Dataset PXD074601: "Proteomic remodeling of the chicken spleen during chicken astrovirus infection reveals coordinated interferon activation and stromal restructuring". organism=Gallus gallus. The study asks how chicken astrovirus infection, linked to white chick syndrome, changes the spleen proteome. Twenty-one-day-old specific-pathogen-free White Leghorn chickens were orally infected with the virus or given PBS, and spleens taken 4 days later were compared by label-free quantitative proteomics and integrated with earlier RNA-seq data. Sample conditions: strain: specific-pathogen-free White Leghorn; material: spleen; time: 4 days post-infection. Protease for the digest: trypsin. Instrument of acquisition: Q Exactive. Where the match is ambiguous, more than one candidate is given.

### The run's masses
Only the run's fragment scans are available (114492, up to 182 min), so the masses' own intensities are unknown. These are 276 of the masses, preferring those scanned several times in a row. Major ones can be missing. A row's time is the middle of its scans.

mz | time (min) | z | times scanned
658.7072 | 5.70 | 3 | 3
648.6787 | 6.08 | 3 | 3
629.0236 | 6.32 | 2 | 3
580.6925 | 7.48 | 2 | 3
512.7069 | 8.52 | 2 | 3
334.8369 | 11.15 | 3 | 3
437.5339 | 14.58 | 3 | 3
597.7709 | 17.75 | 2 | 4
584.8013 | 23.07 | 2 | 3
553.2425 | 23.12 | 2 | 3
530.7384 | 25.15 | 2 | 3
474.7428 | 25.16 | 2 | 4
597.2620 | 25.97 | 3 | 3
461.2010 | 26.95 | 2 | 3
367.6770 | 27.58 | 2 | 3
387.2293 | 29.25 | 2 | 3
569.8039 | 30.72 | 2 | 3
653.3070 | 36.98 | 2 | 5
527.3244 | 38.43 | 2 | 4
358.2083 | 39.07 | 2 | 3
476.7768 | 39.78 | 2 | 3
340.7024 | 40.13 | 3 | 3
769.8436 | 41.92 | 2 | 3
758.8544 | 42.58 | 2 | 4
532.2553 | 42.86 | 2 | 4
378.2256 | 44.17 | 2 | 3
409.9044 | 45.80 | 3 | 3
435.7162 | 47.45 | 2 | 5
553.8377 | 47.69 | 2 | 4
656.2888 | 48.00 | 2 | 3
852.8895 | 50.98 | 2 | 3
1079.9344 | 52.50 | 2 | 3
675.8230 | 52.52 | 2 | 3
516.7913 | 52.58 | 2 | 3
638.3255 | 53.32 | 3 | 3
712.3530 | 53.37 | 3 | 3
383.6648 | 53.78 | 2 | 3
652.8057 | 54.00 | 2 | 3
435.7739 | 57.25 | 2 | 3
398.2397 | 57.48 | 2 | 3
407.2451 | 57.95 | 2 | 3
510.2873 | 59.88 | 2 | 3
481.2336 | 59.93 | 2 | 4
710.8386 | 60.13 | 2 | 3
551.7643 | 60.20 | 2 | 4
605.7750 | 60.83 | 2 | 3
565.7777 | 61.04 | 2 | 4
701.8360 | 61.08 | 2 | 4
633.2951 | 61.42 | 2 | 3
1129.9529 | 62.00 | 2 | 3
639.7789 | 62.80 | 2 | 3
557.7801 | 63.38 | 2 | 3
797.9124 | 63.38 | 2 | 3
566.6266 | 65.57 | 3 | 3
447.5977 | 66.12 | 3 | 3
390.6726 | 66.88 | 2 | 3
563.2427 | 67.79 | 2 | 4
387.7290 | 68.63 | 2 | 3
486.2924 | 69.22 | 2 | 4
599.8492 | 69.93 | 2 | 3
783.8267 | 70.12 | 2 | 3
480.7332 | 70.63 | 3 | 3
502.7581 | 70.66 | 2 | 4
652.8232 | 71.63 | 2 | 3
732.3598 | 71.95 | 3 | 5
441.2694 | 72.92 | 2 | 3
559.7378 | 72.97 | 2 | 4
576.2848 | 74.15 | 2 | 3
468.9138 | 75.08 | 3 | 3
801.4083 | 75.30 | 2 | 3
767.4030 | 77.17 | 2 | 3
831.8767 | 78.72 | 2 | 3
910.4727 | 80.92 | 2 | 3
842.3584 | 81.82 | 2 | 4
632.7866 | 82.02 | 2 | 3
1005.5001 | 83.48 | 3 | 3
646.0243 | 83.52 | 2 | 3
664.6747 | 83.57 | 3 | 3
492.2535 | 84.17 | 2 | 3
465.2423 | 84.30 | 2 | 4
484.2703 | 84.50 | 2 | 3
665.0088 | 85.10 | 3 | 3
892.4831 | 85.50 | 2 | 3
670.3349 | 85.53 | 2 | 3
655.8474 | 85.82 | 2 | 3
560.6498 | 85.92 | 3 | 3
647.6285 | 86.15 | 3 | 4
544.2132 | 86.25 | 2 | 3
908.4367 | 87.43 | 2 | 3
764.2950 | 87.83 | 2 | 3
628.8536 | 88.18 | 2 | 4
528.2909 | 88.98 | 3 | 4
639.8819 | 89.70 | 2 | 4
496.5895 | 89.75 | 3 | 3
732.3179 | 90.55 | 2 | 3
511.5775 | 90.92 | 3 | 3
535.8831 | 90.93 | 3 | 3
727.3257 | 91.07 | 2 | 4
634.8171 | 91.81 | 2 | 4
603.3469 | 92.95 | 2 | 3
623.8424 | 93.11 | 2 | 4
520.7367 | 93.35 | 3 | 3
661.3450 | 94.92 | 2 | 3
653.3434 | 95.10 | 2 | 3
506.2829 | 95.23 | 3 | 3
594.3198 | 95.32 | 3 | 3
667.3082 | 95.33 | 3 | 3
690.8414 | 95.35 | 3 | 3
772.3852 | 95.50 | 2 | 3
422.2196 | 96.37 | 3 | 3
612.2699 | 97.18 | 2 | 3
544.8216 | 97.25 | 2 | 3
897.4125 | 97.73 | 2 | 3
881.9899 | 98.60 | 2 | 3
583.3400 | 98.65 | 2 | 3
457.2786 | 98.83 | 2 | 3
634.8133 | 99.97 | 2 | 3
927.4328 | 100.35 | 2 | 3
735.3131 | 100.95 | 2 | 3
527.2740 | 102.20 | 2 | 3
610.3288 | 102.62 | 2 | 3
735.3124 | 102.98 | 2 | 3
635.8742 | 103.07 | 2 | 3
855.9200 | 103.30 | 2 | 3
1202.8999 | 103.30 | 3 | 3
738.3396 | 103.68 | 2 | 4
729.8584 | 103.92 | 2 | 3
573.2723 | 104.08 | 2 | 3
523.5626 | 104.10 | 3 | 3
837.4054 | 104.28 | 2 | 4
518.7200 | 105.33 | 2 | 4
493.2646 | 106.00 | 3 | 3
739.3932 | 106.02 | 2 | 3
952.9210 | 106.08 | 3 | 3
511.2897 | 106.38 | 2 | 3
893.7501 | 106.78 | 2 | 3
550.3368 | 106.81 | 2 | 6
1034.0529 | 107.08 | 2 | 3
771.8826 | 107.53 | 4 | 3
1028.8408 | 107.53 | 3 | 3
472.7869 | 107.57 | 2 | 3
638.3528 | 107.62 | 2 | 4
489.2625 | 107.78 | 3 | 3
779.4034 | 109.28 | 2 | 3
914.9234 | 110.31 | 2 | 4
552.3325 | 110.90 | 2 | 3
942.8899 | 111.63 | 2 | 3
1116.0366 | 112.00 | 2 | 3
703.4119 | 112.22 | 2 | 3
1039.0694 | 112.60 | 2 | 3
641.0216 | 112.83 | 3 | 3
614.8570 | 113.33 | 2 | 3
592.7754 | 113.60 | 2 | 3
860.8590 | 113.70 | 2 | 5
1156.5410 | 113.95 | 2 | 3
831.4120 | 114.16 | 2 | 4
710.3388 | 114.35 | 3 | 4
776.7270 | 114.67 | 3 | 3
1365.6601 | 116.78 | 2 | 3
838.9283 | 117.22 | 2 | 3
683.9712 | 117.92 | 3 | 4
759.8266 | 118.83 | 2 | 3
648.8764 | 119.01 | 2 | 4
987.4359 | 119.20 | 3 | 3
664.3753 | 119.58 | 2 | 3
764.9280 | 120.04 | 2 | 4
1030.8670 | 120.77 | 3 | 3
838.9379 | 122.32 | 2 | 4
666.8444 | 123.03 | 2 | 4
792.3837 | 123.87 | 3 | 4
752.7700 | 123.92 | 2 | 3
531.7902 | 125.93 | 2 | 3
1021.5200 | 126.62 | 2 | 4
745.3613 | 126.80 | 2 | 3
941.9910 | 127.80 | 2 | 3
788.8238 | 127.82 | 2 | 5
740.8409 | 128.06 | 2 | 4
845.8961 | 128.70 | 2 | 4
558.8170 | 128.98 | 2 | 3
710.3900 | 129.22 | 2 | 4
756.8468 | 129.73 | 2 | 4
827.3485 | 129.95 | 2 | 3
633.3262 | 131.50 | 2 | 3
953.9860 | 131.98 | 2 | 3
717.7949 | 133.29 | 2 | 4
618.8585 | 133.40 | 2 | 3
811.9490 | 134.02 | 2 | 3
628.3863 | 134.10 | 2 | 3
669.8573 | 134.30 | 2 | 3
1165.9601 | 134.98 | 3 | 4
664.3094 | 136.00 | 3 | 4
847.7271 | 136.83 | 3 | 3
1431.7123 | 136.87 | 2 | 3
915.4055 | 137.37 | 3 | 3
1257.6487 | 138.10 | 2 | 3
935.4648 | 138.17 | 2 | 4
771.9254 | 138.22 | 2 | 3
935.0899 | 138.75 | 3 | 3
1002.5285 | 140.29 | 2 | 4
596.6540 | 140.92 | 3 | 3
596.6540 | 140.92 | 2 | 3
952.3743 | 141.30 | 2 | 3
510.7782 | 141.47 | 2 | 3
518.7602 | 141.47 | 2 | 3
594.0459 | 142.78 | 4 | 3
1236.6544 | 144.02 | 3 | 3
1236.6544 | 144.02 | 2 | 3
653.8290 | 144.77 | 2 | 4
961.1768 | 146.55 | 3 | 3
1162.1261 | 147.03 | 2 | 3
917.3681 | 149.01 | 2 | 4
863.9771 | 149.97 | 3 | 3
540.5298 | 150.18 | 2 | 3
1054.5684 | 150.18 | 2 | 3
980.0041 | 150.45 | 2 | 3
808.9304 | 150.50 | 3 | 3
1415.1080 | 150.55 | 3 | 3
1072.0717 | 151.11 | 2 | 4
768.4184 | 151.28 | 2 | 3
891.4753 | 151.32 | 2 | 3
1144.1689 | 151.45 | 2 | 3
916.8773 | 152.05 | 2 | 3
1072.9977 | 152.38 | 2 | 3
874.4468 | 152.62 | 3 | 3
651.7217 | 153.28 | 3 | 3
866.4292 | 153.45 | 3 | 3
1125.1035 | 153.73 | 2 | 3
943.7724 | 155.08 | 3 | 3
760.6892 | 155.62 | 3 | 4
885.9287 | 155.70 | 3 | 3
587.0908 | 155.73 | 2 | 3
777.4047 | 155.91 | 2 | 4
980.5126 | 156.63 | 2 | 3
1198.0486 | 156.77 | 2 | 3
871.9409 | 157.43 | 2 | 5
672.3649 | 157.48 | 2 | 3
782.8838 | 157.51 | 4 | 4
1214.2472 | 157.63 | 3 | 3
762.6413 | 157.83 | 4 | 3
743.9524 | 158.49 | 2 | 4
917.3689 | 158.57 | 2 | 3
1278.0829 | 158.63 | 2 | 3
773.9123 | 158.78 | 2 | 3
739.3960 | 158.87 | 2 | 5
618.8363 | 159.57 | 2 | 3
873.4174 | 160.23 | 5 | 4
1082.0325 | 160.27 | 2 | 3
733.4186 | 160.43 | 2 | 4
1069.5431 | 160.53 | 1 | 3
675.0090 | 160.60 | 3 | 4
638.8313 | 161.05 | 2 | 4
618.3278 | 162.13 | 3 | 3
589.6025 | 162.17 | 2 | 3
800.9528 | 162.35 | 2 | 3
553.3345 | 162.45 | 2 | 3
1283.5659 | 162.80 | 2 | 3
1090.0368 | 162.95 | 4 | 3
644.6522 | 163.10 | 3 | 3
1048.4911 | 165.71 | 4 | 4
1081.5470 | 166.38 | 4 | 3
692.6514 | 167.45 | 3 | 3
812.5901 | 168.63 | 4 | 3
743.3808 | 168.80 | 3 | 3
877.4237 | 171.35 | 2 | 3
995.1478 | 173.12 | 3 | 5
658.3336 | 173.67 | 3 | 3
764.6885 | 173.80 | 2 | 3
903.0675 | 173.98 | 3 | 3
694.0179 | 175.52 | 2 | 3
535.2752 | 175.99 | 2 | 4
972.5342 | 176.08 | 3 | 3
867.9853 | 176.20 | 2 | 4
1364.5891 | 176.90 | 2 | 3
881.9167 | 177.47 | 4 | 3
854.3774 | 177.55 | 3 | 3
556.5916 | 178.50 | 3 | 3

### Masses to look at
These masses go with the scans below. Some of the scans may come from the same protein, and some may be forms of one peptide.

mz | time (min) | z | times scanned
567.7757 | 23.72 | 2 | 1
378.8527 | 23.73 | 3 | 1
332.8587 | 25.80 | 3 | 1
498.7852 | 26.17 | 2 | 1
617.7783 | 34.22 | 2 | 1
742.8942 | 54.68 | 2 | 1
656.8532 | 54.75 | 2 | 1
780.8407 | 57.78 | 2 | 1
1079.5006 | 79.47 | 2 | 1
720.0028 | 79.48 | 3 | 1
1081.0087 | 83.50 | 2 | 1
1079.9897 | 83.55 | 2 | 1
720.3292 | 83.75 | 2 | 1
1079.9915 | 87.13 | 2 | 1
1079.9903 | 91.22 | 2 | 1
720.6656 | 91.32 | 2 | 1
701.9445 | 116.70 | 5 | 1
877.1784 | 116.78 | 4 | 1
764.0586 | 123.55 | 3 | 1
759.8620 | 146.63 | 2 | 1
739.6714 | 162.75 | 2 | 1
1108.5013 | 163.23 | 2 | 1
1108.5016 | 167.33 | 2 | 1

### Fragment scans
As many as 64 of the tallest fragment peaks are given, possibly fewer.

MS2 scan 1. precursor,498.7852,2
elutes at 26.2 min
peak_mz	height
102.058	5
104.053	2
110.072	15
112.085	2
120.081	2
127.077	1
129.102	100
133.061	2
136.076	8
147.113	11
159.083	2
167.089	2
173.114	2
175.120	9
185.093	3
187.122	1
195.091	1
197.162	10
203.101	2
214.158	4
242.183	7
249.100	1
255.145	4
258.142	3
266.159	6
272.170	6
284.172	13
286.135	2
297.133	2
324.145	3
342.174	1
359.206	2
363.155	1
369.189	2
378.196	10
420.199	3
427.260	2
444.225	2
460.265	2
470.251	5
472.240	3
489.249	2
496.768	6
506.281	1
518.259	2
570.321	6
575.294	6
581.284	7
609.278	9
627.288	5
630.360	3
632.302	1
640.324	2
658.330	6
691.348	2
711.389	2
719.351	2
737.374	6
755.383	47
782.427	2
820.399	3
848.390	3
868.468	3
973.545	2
Sequence: KIPSTWHK
Confidence in the match: 99%
What each peak is: {"H immonium": 110.072, "y1-H2O": 129.102, "y1": 147.113, "b2": 242.183, "y2-H2O": 266.159, "y2": 284.172, "y6-H2O++": 369.189, "y6++": 378.196, "y3": 470.251, "int. PSTWH": 609.278, "y5-H2O": 640.324, "y5": 658.330, "y6-H2O": 737.374, "y6": 755.383, "y7": 868.468}

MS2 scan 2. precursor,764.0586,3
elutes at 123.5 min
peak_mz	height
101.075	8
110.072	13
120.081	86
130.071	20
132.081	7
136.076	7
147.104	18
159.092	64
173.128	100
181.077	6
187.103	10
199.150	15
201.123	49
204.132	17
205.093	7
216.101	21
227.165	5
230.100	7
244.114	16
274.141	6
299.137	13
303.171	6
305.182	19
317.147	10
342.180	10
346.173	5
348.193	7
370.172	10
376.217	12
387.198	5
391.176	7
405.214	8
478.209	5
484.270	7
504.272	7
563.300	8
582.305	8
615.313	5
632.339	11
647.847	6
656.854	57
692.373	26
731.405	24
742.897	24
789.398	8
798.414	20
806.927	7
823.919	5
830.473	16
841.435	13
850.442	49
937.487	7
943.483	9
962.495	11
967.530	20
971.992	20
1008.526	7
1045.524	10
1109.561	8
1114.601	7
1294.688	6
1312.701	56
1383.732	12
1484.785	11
Sequence: SLFGWSQTAPTFHVVQQATGK
Confidence in the match: 99%
What each peak is: {"H immonium": 110.072, "F immonium": 120.081, "W immonium": 159.092, "a2": 173.128, "b2": 201.123, "y2": 204.132, "int. SQT-H2O": 299.137, "y3": 305.182, "int. SQT": 317.147, "b3": 348.193, "y4": 376.217, "int. FGW": 391.176, "b4": 405.214, "int. FGWS": 478.209, "y9++": 484.270, "y5": 504.272, "int. PTFHV": 582.305, "y6-NH3": 615.313, "y6": 632.339, "y12-H2O++": 647.847, "y12++": 656.854, "y13++": 692.373, "y7": 731.405, "y14++": 742.897, "y15-NH3++": 798.414, "y15++": 806.927, "y8": 830.473, "y16-H2O++": 841.435, "y16++": 850.442, "y17++": 943.483, "y9": 967.530, "y18++": 971.992, "y19++": 1045.524, "y10": 1114.601, "y12-H2O": 1294.688, "y12": 1312.701, "y13": 1383.732, "y14": 1484.785}

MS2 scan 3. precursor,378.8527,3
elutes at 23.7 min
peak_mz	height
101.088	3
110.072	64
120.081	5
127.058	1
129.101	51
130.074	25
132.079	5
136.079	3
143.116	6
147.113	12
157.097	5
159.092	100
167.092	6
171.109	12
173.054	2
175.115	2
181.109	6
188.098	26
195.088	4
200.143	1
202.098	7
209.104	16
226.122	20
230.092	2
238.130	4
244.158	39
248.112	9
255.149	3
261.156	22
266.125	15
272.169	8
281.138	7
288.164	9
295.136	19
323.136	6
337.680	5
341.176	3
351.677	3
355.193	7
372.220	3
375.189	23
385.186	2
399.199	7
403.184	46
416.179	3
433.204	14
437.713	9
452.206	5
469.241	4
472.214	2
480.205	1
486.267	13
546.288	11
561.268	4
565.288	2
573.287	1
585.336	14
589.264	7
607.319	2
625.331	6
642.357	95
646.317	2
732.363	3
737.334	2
Sequence: HAGHWLGDNK
Confidence in the match: 99%
What each peak is: {"H immonium": 110.072, "y1-H2O": 129.101, "y1": 147.113, "W immonium": 159.092, "int. GH-CO": 167.092, "int. GD": 173.054, "a2": 181.109, "int. GH": 195.088, "b4++": 202.098, "b2": 209.104, "a3": 238.130, "b3-H2O": 248.112, "y2": 261.156, "b3": 266.125, "b5++": 295.136, "b6++": 351.677, "a4": 375.189, "b4": 403.184, "y4-NH3": 416.179, "y4": 433.204, "int. AGHW": 452.206, "y5": 546.288, "a5": 561.268, "b5": 589.264, "y6": 732.363}

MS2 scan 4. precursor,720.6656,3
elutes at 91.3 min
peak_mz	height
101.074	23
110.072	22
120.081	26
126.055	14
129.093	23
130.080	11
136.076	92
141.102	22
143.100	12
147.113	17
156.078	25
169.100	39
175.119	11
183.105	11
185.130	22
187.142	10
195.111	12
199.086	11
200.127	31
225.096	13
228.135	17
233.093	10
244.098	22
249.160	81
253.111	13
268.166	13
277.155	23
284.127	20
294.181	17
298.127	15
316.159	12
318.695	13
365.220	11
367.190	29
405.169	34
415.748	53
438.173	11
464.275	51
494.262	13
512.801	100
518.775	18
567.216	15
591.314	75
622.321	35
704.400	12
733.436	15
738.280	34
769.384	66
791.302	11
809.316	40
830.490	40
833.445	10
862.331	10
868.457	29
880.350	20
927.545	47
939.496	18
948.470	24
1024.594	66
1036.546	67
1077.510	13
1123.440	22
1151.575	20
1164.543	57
Sequence: N[Deamidated]HNAEGNAAQDPAVFGAEFAK selected as M+1
Confidence in the match: 60%
Alternatives: NHN[Deamidated]AEGNAAQDPAVFGAEFAK selected as M+1 30%
What each peak is (top candidate): {"H immonium": 110.072, "F immonium": 120.081, "y1": 147.113, "a2": 225.096, "int. PAV": 268.166, "y3": 365.220, "b4": 438.173, "y4": 494.262, "y10++": 518.775, "b5": 567.216, "y6": 622.321, "b7": 738.280, "y7": 769.384, "b8-H2O": 791.302, "b8": 809.316, "y8": 868.457, "b9": 880.350, "y9": 939.496, "y10": 1036.546, "b11": 1123.440, "y11": 1151.575}

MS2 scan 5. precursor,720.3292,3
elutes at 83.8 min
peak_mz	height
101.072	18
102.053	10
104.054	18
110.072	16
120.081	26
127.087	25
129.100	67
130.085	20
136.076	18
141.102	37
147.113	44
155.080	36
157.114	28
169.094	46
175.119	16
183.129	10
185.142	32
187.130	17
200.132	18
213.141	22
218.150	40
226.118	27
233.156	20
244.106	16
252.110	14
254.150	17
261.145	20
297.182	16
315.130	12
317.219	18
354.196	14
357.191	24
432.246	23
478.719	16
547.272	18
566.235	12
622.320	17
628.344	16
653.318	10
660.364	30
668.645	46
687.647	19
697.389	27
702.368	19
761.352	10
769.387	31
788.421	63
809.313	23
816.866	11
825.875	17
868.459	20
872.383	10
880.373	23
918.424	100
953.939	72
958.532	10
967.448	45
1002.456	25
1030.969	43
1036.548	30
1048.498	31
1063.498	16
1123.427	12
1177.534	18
Sequence: NHNAEGN[Deamidated]AAQDPAVFGAEFAK
Confidence in the match: 80%
Alternatives: NHN[Deamidated]AEGNAAQDPAVFGAEFAK 5%; something else 15%
What each peak is (top candidate): {"Q immonium": 101.072, "H immonium": 110.072, "F immonium": 120.081, "y1-NH3": 130.085, "y1": 147.113, "y2": 218.150, "b2": 252.110, "b5": 566.235, "y6": 622.320, "y7": 769.387, "b8": 809.313, "y8": 868.459, "y10": 1036.548, "b11": 1123.427}

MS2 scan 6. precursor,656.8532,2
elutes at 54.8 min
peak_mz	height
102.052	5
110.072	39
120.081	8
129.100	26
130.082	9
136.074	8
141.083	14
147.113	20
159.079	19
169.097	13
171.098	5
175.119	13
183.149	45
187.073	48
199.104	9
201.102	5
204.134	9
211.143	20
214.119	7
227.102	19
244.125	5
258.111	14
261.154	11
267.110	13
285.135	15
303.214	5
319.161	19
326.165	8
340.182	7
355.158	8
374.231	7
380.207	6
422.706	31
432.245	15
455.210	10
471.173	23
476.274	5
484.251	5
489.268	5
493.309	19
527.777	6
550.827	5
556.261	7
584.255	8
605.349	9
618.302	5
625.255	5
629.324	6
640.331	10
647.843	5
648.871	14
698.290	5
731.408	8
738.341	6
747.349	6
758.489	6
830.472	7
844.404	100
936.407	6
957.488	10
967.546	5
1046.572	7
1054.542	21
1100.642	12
Compared with scan 2, this peptide measures about 977.46 Da lighter. Recurring here: that scan's y2, y7, y8 and y9.
Sequence: PTFHVVQQATGK
Confidence in the match: 75%
Alternatives: something else 25%
What each peak is: {"H immonium": 110.072, "F immonium": 120.081, "y1": 147.113, "y2": 204.134, "precursor-H2O++": 647.843, "y7": 731.408, "y8": 830.472, "y9": 967.546}

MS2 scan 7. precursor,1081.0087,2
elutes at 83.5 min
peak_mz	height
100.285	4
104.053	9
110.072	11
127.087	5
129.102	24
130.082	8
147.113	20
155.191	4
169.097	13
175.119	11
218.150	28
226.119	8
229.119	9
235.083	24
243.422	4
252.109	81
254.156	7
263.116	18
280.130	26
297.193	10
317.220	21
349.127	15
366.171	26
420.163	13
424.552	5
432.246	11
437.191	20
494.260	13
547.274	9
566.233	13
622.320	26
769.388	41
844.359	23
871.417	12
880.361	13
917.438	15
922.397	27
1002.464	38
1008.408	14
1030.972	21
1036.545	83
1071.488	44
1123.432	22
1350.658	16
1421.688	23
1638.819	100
Sequence: NHNAEGN[Deamidated]AAQDPAVFGAEFAK selected as M+2
Confidence in the match: 85%
Alternatives: something else 15%
What each peak is: {"H immonium": 110.072, "y1-H2O": 129.102, "y1": 147.113, "int. PA": 169.097, "y2": 218.150, "b2-NH3": 235.083, "b2": 252.109, "b3-NH3": 349.127, "b4-NH3": 420.163, "b4": 437.191, "y4": 494.260, "b5": 566.233, "y6": 622.320, "y7": 769.388, "b9": 880.361, "b10": 1008.408, "y10": 1036.545, "precursor-NH3++": 1071.488, "b11": 1123.432, "y13": 1350.658, "y14": 1421.688}

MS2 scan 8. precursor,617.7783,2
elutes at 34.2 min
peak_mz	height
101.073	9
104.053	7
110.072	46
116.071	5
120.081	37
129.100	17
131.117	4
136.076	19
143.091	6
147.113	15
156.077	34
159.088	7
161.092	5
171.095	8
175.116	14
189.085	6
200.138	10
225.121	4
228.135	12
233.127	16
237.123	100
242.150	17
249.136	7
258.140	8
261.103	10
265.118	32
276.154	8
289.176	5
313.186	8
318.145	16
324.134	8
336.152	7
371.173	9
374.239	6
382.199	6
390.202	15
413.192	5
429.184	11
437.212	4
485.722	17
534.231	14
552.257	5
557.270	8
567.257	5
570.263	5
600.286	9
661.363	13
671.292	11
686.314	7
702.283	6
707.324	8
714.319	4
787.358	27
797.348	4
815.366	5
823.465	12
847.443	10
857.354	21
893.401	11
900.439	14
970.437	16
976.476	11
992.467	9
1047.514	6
Sequence: TYLGEHYNTH
Confidence in the match: 99%
What each peak is: {"H immonium": 110.072, "Y immonium": 136.076, "y1": 156.077, "a2": 237.123, "b2": 265.118, "y5++": 336.152, "y3": 371.173, "y7++": 429.184, "y8++": 485.722, "y4": 534.231, "y9++": 567.257, "y5": 671.292, "y7": 857.354, "y8": 970.437}

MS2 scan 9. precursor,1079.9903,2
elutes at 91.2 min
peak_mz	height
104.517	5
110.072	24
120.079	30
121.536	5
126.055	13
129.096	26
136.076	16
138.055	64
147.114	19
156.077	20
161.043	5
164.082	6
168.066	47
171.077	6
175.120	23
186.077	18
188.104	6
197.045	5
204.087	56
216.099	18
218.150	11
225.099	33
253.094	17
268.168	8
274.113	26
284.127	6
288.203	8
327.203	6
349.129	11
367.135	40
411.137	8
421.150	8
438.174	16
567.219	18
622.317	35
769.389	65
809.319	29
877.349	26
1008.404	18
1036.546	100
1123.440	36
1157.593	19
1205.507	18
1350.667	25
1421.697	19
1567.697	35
Sequence: N[Deamidated]HNAEGNAAQDPAVFGAEFAK
Confidence in the match: 95%
What each peak is: {"H immonium": 110.072, "F immonium": 120.079, "y1": 147.114, "y2": 218.150, "a2": 225.099, "b2": 253.094, "int. PAV": 268.168, "b3-H2O": 349.129, "b3": 367.135, "b4-NH3": 421.150, "b4": 438.174, "b5": 567.219, "y6": 622.317, "y7": 769.389, "b8": 809.319, "b10": 1008.404, "y10": 1036.546, "b11": 1123.440, "y13": 1350.667, "y14": 1421.697}

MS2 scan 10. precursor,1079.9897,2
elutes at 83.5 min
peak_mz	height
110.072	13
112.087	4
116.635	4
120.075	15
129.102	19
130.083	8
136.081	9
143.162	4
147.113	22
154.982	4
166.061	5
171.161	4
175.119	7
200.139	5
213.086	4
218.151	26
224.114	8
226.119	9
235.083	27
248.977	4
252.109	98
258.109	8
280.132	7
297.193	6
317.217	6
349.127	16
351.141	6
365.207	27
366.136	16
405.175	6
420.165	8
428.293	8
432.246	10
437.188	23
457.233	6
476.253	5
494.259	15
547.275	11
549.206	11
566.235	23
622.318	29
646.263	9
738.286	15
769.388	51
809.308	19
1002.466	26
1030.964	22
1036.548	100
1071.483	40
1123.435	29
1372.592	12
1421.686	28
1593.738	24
The same precursor as scan 9, but 8 min earlier. A modification may sit on another residue here, which would move the fragments between the two sites. The peaks in common include that scan's b8, b11, y1, y2, y6, y7, y10 and y14.
Sequence: NHNAEGN[Deamidated]AAQDPAVFGAEFAK
Confidence in the match: 98%
What each peak is: {"H immonium": 110.072, "y1-H2O": 129.102, "y1": 147.113, "y2-H2O": 200.139, "int. DP": 213.086, "y2": 218.151, "a2": 224.114, "b2-NH3": 235.083, "b2": 252.109, "int. AEG": 258.109, "b3-NH3": 349.127, "int. FGAE": 405.175, "b4-NH3": 420.165, "b4": 437.188, "y4-H2O": 476.253, "y4": 494.259, "b5-NH3": 549.206, "b5": 566.235, "y6": 622.318, "b13++": 646.263, "b7": 738.286, "y7": 769.388, "b8": 809.308, "y10": 1036.548, "precursor-NH3++": 1071.483, "b11": 1123.435, "b14-H2O": 1372.592, "y14": 1421.686, "y16": 1593.738}

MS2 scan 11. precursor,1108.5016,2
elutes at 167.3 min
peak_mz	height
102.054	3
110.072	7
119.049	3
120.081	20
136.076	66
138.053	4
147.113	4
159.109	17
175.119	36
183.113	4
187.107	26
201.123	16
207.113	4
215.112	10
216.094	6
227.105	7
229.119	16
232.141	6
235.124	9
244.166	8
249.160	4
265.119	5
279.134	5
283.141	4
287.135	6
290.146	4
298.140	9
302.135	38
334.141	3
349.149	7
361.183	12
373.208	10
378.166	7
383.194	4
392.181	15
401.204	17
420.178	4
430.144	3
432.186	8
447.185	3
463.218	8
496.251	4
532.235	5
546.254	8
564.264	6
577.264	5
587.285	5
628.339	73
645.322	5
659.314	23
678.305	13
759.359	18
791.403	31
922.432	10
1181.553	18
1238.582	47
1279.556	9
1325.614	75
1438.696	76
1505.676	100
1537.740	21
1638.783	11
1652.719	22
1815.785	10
Sequence: SVDVYFPEATWFDYYTGR
Confidence in the match: 99%
What each peak is: {"E immonium": 102.054, "F immonium": 120.081, "Y immonium": 136.076, "y1": 175.119, "b2": 187.107, "y2-NH3": 215.112, "y2": 232.141, "int. PEA": 298.140, "b3": 302.135, "a4": 373.208, "int. DVY": 378.166, "b4-H2O": 383.194, "b4": 401.204, "y4": 496.251, "b5-H2O": 546.254, "b5": 564.264, "y5": 659.314, "y10": 1279.556, "y12": 1505.676, "y13": 1652.719, "y14": 1815.785}
Likely co-fragmented peptide: DLYANTVLSGGTTMYPGIADR/2 at m/z 1108.04, with b2 229.119, y2 290.146, y3 361.183, b3 392.181, b4 463.218, b5 577.264, y6 628.339, b6 678.305, y7 791.403, y11 1181.553, y12 1238.582, y13 1325.614, y14 1438.696

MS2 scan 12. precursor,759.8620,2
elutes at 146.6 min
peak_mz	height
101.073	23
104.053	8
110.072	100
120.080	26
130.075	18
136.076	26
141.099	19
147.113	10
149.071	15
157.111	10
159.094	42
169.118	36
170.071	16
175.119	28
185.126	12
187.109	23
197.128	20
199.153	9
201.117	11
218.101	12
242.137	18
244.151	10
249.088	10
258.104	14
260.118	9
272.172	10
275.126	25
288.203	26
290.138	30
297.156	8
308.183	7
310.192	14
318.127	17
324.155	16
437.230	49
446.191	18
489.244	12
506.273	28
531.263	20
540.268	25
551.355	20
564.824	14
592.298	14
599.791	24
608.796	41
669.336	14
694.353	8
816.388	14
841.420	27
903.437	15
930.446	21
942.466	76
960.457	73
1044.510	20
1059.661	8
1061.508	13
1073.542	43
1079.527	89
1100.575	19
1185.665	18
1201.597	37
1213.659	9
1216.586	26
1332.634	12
Sequence: WMQLGSFYPFSR
Confidence in the match: 99%
What each peak is: {"M immonium": 104.053, "F immonium": 120.080, "Y immonium": 136.076, "W immonium": 159.094, "y1": 175.119, "b2": 318.127, "b3": 446.191, "y4-NH3": 489.244, "y4": 506.273, "y10-H2O++": 592.298, "y5": 669.336, "y7": 903.437, "y8": 960.457, "y9": 1073.542, "y10": 1201.597, "y11": 1332.634}

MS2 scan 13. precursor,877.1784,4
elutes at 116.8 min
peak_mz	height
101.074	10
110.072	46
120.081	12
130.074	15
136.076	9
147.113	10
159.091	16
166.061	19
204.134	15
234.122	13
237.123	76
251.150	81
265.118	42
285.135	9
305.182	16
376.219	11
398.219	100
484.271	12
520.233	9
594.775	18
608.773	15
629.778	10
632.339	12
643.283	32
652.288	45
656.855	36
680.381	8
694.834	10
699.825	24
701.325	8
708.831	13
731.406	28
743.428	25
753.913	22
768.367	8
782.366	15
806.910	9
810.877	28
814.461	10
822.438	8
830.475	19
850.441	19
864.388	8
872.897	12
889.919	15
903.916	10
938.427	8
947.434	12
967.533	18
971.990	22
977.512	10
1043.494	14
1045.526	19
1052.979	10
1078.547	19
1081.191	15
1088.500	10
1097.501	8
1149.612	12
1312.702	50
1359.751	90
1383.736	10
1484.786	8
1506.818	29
Relative to scan 2, this peptide measures about 1215.53 Da heavier. Shared peaks include scan 2's y9++, y12, y12++, y13, y14, y16++, y18++ and y19++.
Sequence: TYLGEHYNTHSLFGWSQTAPTFHVVQQATGK
Confidence in the match: 99%
What each peak is: {"H immonium": 110.072, "F immonium": 120.081, "Y immonium": 136.076, "y1": 147.113, "W immonium": 159.091, "y2": 204.134, "a2": 237.123, "b2": 265.118, "int. FH": 285.135, "y3": 305.182, "y4": 376.219, "y9++": 484.271, "b10++": 608.773, "y6": 632.339, "b11-H2O++": 643.283, "b11++": 652.288, "y12++": 656.855, "b12-H2O++": 699.825, "b6": 701.325, "b12++": 708.831, "y7": 731.406, "b13++": 782.366, "b14++": 810.877, "y8": 830.475, "y16++": 850.441, "b7": 864.388, "b15++": 903.916, "b16-H2O++": 938.427, "b16++": 947.434, "y9": 967.533, "y18++": 971.990, "y19++": 1045.526, "b18-H2O++": 1052.979, "y29+++": 1081.191, "b19-H2O++": 1088.500, "b19++": 1097.501, "y12": 1312.702, "y13": 1383.736, "y14": 1484.786}

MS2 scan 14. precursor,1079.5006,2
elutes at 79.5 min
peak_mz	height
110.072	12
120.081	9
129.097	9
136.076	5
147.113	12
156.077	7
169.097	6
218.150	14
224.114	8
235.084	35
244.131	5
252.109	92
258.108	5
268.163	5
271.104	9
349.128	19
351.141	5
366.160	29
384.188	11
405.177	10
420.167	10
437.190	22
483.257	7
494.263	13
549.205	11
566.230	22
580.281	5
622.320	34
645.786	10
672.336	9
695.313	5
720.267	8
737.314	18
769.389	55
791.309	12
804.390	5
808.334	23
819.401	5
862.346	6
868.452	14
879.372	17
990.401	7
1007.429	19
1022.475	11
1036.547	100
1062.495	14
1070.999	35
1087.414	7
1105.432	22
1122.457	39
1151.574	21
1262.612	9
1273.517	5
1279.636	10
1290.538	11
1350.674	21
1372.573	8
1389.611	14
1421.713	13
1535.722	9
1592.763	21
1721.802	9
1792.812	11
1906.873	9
Relative to scan 10, the neutral mass is about 0.98 Da lighter. Shared peaks include that scan's b5, y1, y2, y4, y6, y7, y10 and y14. Moved by the same mass, divided by the ion's charge: that scan's b8 to 808.334, b11 to 1122.457, b13++ to 645.786, y16 to 1592.763.
Sequence: NHNAEGNAAQDPAVFGAEFAK
Confidence in the match: 99%
What each peak is: {"H immonium": 110.072, "F immonium": 120.081, "y1": 147.113, "int. PA": 169.097, "y2": 218.150, "a2": 224.114, "b2-NH3": 235.084, "b2": 252.109, "int. AEG": 258.108, "int. PAV": 268.163, "b3-NH3": 349.128, "int. FGAE": 405.177, "b4-NH3": 420.167, "b4": 437.190, "y4": 494.263, "b5-NH3": 549.205, "b5": 566.230, "y6": 622.320, "b13++": 645.786, "b14++": 695.313, "b7-NH3": 720.267, "y7": 769.389, "b8-NH3": 791.309, "b8": 808.334, "b9-NH3": 862.346, "y8": 868.452, "b9": 879.372, "b10-NH3": 990.401, "b10": 1007.429, "y20++": 1022.475, "y10": 1036.547, "precursor-NH3++": 1070.999, "b11-NH3": 1105.432, "b11": 1122.457, "y11": 1151.574, "y12-NH3": 1262.612, "b13-NH3": 1273.517, "y12": 1279.636, "b13": 1290.538, "y13": 1350.674, "b14-NH3": 1372.573, "b14": 1389.611, "y14": 1421.713, "y16": 1592.763, "y17": 1721.802, "y19": 1906.873}

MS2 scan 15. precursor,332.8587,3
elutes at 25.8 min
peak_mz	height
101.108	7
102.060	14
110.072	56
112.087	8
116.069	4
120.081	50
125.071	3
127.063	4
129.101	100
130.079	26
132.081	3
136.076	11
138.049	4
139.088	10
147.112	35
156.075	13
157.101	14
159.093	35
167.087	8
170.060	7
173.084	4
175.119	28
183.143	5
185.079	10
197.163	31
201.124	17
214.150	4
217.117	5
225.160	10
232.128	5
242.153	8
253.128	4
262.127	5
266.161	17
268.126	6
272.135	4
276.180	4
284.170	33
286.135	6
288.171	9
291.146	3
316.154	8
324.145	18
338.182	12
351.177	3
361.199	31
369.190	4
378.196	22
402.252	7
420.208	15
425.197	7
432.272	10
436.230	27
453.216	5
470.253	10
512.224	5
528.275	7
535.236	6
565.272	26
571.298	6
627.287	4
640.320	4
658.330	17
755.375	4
The same neutral mass as scan 1, at another charge and at about the same time. Recurring here: scan 1's y1, y2, y3, y5, y6 and y6++.
Sequence: KIPSTWHK
Confidence in the match: 99%
What each peak is: {"a1": 101.108, "H immonium": 110.072, "y1-H2O": 129.101, "y1": 147.112, "W immonium": 159.093, "b2-NH3": 225.160, "y2-H2O": 266.161, "y2": 284.170, "y6-H2O++": 369.190, "y6++": 378.196, "y3-NH3": 453.216, "y3": 470.253, "int. STWH": 512.224, "y4": 571.298, "y5-H2O": 640.320, "y5": 658.330, "y6": 755.375}

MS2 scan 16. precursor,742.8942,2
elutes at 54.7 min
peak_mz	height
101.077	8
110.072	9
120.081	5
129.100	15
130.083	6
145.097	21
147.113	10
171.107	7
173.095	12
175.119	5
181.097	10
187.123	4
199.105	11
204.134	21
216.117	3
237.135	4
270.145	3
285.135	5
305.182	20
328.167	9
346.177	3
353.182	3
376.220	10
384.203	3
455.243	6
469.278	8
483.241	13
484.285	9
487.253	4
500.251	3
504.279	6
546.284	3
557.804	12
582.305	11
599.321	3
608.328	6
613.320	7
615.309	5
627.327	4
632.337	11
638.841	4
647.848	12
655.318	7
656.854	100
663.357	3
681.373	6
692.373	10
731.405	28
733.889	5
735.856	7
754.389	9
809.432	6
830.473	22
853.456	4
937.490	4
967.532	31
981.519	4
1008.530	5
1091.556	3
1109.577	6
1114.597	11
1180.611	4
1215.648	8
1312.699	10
Compared with scan 2, this peptide measures about 805.38 Da lighter. Recurring here: that scan's y6, y7, y8, y9, y10, y12, y12++ and y13++.
Sequence: TAPTFHVVQQATGK
Confidence in the match: 99%
What each peak is: {"H immonium": 110.072, "F immonium": 120.081, "a2": 145.097, "y1": 147.113, "y2": 204.134, "int. HV": 237.135, "b3": 270.145, "int. FH": 285.135, "y3": 305.182, "int. PTF-H2O": 328.167, "int. PTF": 346.177, "b4-H2O": 353.182, "y4": 376.220, "int. FHV": 384.203, "y5-NH3": 487.253, "b5-H2O": 500.251, "y5": 504.279, "b10-H2O++": 546.284, "y10++": 557.804, "int. PTFHV": 582.305, "y11-H2O++": 599.321, "y11++": 608.328, "y6-NH3": 615.309, "a6": 627.327, "y6": 632.337, "y12-H2O++": 647.848, "b6": 655.318, "y12++": 656.854, "int. PTFHVV": 681.373, "y13++": 692.373, "y7": 731.405, "precursor-H2O++": 733.889, "b7": 754.389, "y8": 830.473, "b8": 853.456, "y9": 967.532, "b9": 981.519, "b10-H2O": 1091.556, "b10": 1109.577, "y10": 1114.597, "b11": 1180.611, "y11": 1215.648, "y12": 1312.699}

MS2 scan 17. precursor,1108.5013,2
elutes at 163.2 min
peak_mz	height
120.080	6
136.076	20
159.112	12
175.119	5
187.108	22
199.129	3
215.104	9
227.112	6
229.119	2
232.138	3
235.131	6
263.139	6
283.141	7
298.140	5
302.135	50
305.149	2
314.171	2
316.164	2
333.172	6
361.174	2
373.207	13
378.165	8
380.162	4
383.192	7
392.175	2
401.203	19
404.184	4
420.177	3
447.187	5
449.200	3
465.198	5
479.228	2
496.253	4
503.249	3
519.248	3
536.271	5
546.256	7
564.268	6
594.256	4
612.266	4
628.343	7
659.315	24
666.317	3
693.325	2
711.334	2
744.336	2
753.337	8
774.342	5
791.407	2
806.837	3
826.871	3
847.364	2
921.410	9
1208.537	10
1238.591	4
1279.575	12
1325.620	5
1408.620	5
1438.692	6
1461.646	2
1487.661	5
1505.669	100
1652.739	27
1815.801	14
Same precursor as scan 11, but 4 min earlier. Recurring here: scan 11's y1, y2, y4, y5, y10, y12, y13 and y14.
Sequence: SVDVYFPEATWFDYYTGR
Confidence in the match: 99%
What each peak is: {"F immonium": 120.080, "Y immonium": 136.076, "a2": 159.112, "y1": 175.119, "b2": 187.108, "int. VD": 215.104, "y2": 232.138, "int. VY": 263.139, "int. PEA": 298.140, "b3": 302.135, "int. VDV": 314.171, "y3-NH3": 316.164, "a4": 373.207, "int. DVY": 378.165, "b4-H2O": 383.192, "b4": 401.203, "y4-NH3": 479.228, "y4": 496.253, "a5": 536.271, "b5-H2O": 546.256, "b5": 564.268, "y5": 659.315, "b6-H2O": 693.325, "b6": 711.334, "y12-H2O++": 744.336, "y12++": 753.337, "y6": 774.342, "y13++": 826.871, "y7": 921.410, "y9": 1208.537, "y10": 1279.575, "y11": 1408.620, "y12-H2O": 1487.661, "y12": 1505.669, "y13": 1652.739, "y14": 1815.801}
Likely co-fragmented peptide: DLYANTVLSGGTTMYPGIADR/2 at m/z 1108.04, with b2 229.119, y6 628.343, y7 791.407, y12 1238.591, y13 1325.620, y14 1438.692

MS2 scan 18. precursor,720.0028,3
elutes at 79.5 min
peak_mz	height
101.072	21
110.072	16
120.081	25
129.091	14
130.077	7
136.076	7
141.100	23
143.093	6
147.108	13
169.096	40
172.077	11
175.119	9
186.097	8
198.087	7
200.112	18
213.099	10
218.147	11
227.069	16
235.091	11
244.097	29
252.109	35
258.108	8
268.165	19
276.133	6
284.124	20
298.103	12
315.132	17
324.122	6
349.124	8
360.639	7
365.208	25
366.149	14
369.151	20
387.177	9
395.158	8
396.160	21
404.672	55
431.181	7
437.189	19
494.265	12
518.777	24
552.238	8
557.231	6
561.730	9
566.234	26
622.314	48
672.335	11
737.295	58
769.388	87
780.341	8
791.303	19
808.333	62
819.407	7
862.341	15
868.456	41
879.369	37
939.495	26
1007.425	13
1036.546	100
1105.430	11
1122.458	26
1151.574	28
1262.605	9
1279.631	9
Same neutral mass as scan 14, at another charge and at about the same time. The peaks in common include scan 14's y2, y4, y6, y7, y8, y10, y11 and y12.
Sequence: NHNAEGNAAQDPAVFGAEFAK
Confidence in the match: 99%
What each peak is: {"Q immonium": 101.072, "H immonium": 110.072, "F immonium": 120.081, "int. PA-CO": 141.100, "int. PA": 169.096, "y2": 218.147, "b2": 252.109, "int. AEG": 258.108, "int. PAV": 268.165, "int. FGA": 276.133, "int. DPA": 284.124, "int. NAE": 315.132, "b3-NH3": 349.124, "b7-NH3++": 360.639, "b3": 366.149, "b7++": 369.151, "b8-NH3++": 396.160, "b8++": 404.672, "b9-H2O++": 431.181, "b4": 437.189, "y4": 494.265, "y10++": 518.777, "b11++": 561.730, "b5": 566.234, "y6": 622.314, "b7": 737.295, "y7": 769.388, "a8": 780.341, "b8-NH3": 791.303, "b8": 808.333, "b9-NH3": 862.341, "y8": 868.456, "b9": 879.369, "y9": 939.495, "b10": 1007.425, "y10": 1036.546, "b11-NH3": 1105.430, "b11": 1122.458, "y11": 1151.574, "y12-NH3": 1262.605, "y12": 1279.631}

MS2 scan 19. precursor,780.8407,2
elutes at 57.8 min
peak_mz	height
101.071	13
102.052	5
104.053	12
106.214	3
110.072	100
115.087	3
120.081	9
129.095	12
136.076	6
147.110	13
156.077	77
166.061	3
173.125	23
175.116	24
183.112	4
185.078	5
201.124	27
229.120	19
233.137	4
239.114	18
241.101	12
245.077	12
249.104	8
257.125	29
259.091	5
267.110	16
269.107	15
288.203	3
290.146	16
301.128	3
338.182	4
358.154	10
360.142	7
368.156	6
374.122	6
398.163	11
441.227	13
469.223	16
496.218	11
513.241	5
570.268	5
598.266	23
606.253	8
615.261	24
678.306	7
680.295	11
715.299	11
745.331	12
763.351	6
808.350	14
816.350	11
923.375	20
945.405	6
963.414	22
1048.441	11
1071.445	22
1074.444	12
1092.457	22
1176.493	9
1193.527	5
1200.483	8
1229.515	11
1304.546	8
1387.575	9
Sequence: SLMHEFTSDQQTH
Confidence in the match: 99%
What each peak is: {"Q immonium": 101.071, "M immonium": 104.053, "H immonium": 110.072, "F immonium": 120.081, "y1": 156.077, "b2-H2O": 183.112, "b2": 201.124, "y2-H2O": 239.114, "y2": 257.125, "int. HE": 267.110, "int. MH": 269.107, "y6++": 358.154, "y3-NH3": 368.156, "a4": 441.227, "b4": 469.223, "y4-NH3": 496.218, "y4": 513.241, "a5": 570.268, "b5": 598.266, "y10-H2O++": 606.253, "y10++": 615.261, "y6": 715.299, "b6": 745.331, "y7": 816.350, "y8-H2O": 945.405, "y8": 963.414, "b9": 1048.441, "y9-H2O": 1074.444, "y9": 1092.457, "b10": 1176.493, "y10": 1229.515, "b11": 1304.546}

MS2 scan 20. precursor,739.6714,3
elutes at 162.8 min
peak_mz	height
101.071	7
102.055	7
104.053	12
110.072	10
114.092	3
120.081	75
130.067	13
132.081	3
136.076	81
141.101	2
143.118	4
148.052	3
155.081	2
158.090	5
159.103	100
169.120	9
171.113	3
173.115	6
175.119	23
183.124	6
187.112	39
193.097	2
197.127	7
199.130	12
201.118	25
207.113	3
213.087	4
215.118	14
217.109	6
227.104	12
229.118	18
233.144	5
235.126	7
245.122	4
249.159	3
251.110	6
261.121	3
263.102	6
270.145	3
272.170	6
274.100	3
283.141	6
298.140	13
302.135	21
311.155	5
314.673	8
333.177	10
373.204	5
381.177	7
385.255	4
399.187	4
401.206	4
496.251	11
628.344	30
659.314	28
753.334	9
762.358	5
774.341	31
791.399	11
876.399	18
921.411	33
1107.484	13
Sequence: SVDVYFPEATWFDYYTGR selected as M+1
Confidence in the match: 99%
What each peak is: {"E immonium": 102.055, "F immonium": 120.081, "Y immonium": 136.076, "y1-NH3": 158.090, "y1": 175.119, "int. PEA": 298.140, "b3": 302.135, "int. PEAT": 399.187, "b4": 401.206, "y4": 496.251, "y5": 659.314, "y12++": 753.334, "y6": 774.341, "y7": 921.411, "y8": 1107.484}

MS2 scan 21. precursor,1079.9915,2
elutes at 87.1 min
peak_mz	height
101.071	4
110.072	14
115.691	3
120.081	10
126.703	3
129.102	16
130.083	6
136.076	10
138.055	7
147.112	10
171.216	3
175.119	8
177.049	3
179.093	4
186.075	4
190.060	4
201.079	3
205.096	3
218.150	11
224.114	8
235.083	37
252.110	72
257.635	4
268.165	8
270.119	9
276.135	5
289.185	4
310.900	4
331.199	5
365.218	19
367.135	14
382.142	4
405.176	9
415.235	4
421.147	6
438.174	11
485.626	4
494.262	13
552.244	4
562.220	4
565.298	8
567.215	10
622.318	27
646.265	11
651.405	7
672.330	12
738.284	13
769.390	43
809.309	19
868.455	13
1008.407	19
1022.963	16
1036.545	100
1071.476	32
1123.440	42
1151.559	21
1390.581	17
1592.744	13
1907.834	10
The same precursor as scan 9, but 4 min earlier. A modification may sit on another residue here, which would move the fragments between the two sites. The peaks in common include scan 9's b8, b10, b11, y1, y2, y6, y7 and y10.
Sequence: NHN[Deamidated]AEGNAAQDPAVFGAEFAK
Confidence in the match: 99%
What each peak is: {"Q immonium": 101.071, "H immonium": 110.072, "F immonium": 120.081, "y1-H2O": 129.102, "y1": 147.112, "int. FG": 205.096, "y2": 218.150, "a2": 224.114, "b2-NH3": 235.083, "b2": 252.110, "int. PAV": 268.165, "int. FGA": 276.135, "y3": 365.218, "b3": 367.135, "int. FGAE": 405.176, "int. PAVF": 415.235, "b4-NH3": 421.147, "b4": 438.174, "y4": 494.262, "b11++": 562.220, "y5": 565.298, "b5": 567.215, "y6": 622.318, "b13++": 646.265, "b7": 738.284, "y7": 769.390, "b8": 809.309, "y8": 868.455, "b10": 1008.407, "y20++": 1022.963, "y10": 1036.545, "precursor-NH3++": 1071.476, "b11": 1123.440, "y11": 1151.559, "b14": 1390.581, "y16": 1592.744}

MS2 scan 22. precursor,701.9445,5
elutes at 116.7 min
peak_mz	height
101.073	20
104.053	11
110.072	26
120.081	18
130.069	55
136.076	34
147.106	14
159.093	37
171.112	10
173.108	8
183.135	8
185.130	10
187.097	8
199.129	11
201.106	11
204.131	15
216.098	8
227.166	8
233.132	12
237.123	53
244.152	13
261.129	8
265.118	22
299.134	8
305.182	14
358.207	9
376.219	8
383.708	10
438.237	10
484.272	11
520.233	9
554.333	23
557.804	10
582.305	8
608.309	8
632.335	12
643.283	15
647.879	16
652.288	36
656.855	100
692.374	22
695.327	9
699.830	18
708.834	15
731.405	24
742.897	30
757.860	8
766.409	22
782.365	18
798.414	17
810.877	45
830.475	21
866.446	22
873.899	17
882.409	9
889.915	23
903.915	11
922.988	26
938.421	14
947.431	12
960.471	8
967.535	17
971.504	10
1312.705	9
The same neutral mass as scan 13, at another charge and at about the same time. Recurring here: that scan's y4, y6, y7, y8, y9, y9++, y12 and y12++.
Sequence: TYLGEHYNTHSLFGWSQTAPTFHVVQQATGK
Confidence in the match: 99%
What each peak is: {"H immonium": 110.072, "F immonium": 120.081, "Y immonium": 136.076, "W immonium": 159.093, "int. LG": 171.112, "y2": 204.131, "int. NT": 216.098, "a2": 237.123, "b2": 265.118, "y3": 305.182, "y4-H2O": 358.207, "y4": 376.219, "y12+++": 438.237, "y9++": 484.272, "y10++": 557.804, "int. PTFHV": 582.305, "y6": 632.335, "b11-H2O++": 643.283, "b11++": 652.288, "y12++": 656.855, "y13++": 692.374, "b12-H2O++": 699.830, "b12++": 708.834, "y7": 731.405, "y14++": 742.897, "b13++": 782.365, "y15-NH3++": 798.414, "b14++": 810.877, "y8": 830.475, "b15++": 903.915, "b16-H2O++": 938.421, "b16++": 947.431, "y9": 967.535, "y12": 1312.705}

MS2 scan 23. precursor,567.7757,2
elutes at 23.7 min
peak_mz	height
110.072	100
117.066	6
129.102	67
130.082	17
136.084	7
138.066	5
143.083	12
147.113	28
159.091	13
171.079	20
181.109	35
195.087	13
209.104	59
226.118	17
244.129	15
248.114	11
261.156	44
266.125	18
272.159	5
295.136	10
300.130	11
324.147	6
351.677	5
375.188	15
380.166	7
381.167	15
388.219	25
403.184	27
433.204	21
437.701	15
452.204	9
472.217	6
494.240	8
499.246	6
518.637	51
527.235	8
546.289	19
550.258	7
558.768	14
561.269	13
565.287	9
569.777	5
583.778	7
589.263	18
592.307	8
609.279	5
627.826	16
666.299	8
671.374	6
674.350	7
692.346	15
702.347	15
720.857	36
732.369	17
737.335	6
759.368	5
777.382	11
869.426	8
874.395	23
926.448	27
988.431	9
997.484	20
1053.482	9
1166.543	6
Same neutral mass as scan 3, in a different charge state and at about the same time. The peaks in common include that scan's b5, b5++, b6++, y1, y2, y4, y5 and y6.
Sequence: HAGHWLGDNK
Confidence in the match: 99%
What each peak is: {"H immonium": 110.072, "y1-H2O": 129.102, "y1": 147.113, "W immonium": 159.091, "a2": 181.109, "int. GH": 195.087, "b2": 209.104, "y2-NH3": 244.129, "b3-H2O": 248.114, "y2": 261.156, "b3": 266.125, "b5++": 295.136, "int. HW": 324.147, "b6++": 351.677, "a4": 375.188, "int. GHW": 381.167, "b4": 403.184, "y4": 433.204, "b8++": 437.701, "int. AGHW": 452.204, "int. WLGD": 472.217, "y9++": 499.246, "y5": 546.289, "precursor-H2O++": 558.768, "a5": 561.269, "b5": 589.263, "a6": 674.350, "b6": 702.347, "y6": 732.369, "b7": 759.368, "y7": 869.426, "b8": 874.395, "y8": 926.448, "b9": 988.431, "y9": 997.484}

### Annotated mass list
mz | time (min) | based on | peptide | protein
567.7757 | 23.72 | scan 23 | HAGHWLGDNK | SIIL
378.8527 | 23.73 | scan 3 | HAGHWLGDNK | SIIL
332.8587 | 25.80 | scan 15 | KIPSTWHK | SIIL
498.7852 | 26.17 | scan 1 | KIPSTWHK | SIIL
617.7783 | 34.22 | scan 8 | TYLGEHYNTH | SIIL
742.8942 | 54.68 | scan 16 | TAPTFHVVQQATGK | SIIL
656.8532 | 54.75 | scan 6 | PTFHVVQQATGK (uncertain) | SIIL, if the peptide is right
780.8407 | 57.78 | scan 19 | SLMHEFTSDQQTH | SIIL
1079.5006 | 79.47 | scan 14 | NHNAEGNAAQDPAVFGAEFAK | SIIL
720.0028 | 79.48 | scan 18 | NHNAEGNAAQDPAVFGAEFAK | SIIL
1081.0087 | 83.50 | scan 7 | NHNAEGN[Deamidated]AAQDPAVFGAEFAK selected as M+2 | SIIL
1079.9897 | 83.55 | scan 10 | NHNAEGN[Deamidated]AAQDPAVFGAEFAK | SIIL
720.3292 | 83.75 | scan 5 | NHNAEGN[Deamidated]AAQDPAVFGAEFAK (site uncertain) | SIIL
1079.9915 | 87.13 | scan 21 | NHN[Deamidated]AEGNAAQDPAVFGAEFAK | SIIL
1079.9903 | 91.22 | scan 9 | N[Deamidated]HNAEGNAAQDPAVFGAEFAK | SIIL
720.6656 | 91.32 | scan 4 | N[Deamidated]HNAEGNAAQDPAVFGAEFAK selected as M+1 (uncertain) | SIIL
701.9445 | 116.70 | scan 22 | TYLGEHYNTHSLFGWSQTAPTFHVVQQATGK | SIIL
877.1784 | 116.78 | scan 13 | TYLGEHYNTHSLFGWSQTAPTFHVVQQATGK | SIIL
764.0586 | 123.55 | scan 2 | SLFGWSQTAPTFHVVQQATGK | SIIL
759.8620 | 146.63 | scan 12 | WMQLGSFYPFSR | SIIL
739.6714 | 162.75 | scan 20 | SVDVYFPEATWFDYYTGR selected as M+1 | SIIL
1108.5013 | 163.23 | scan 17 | SVDVYFPEATWFDYYTGR | SIIL
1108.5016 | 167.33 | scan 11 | SVDVYFPEATWFDYYTGR | SIIL

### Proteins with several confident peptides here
- Scans 1, 2, 3, 4, 5, 7, 8, 9, 10, 11, 12, 13, 14, 15, 16, 17, 18, 19, 20, 21, 22 and 23: 10 peptides of Uncharacterized protein (SIIL, A0A8V0Y3X9). These scans cover residues 384-414, 430-439, 482-514, 547-559 and 583-608 of its 760 residues. Scan 6 may belong here too.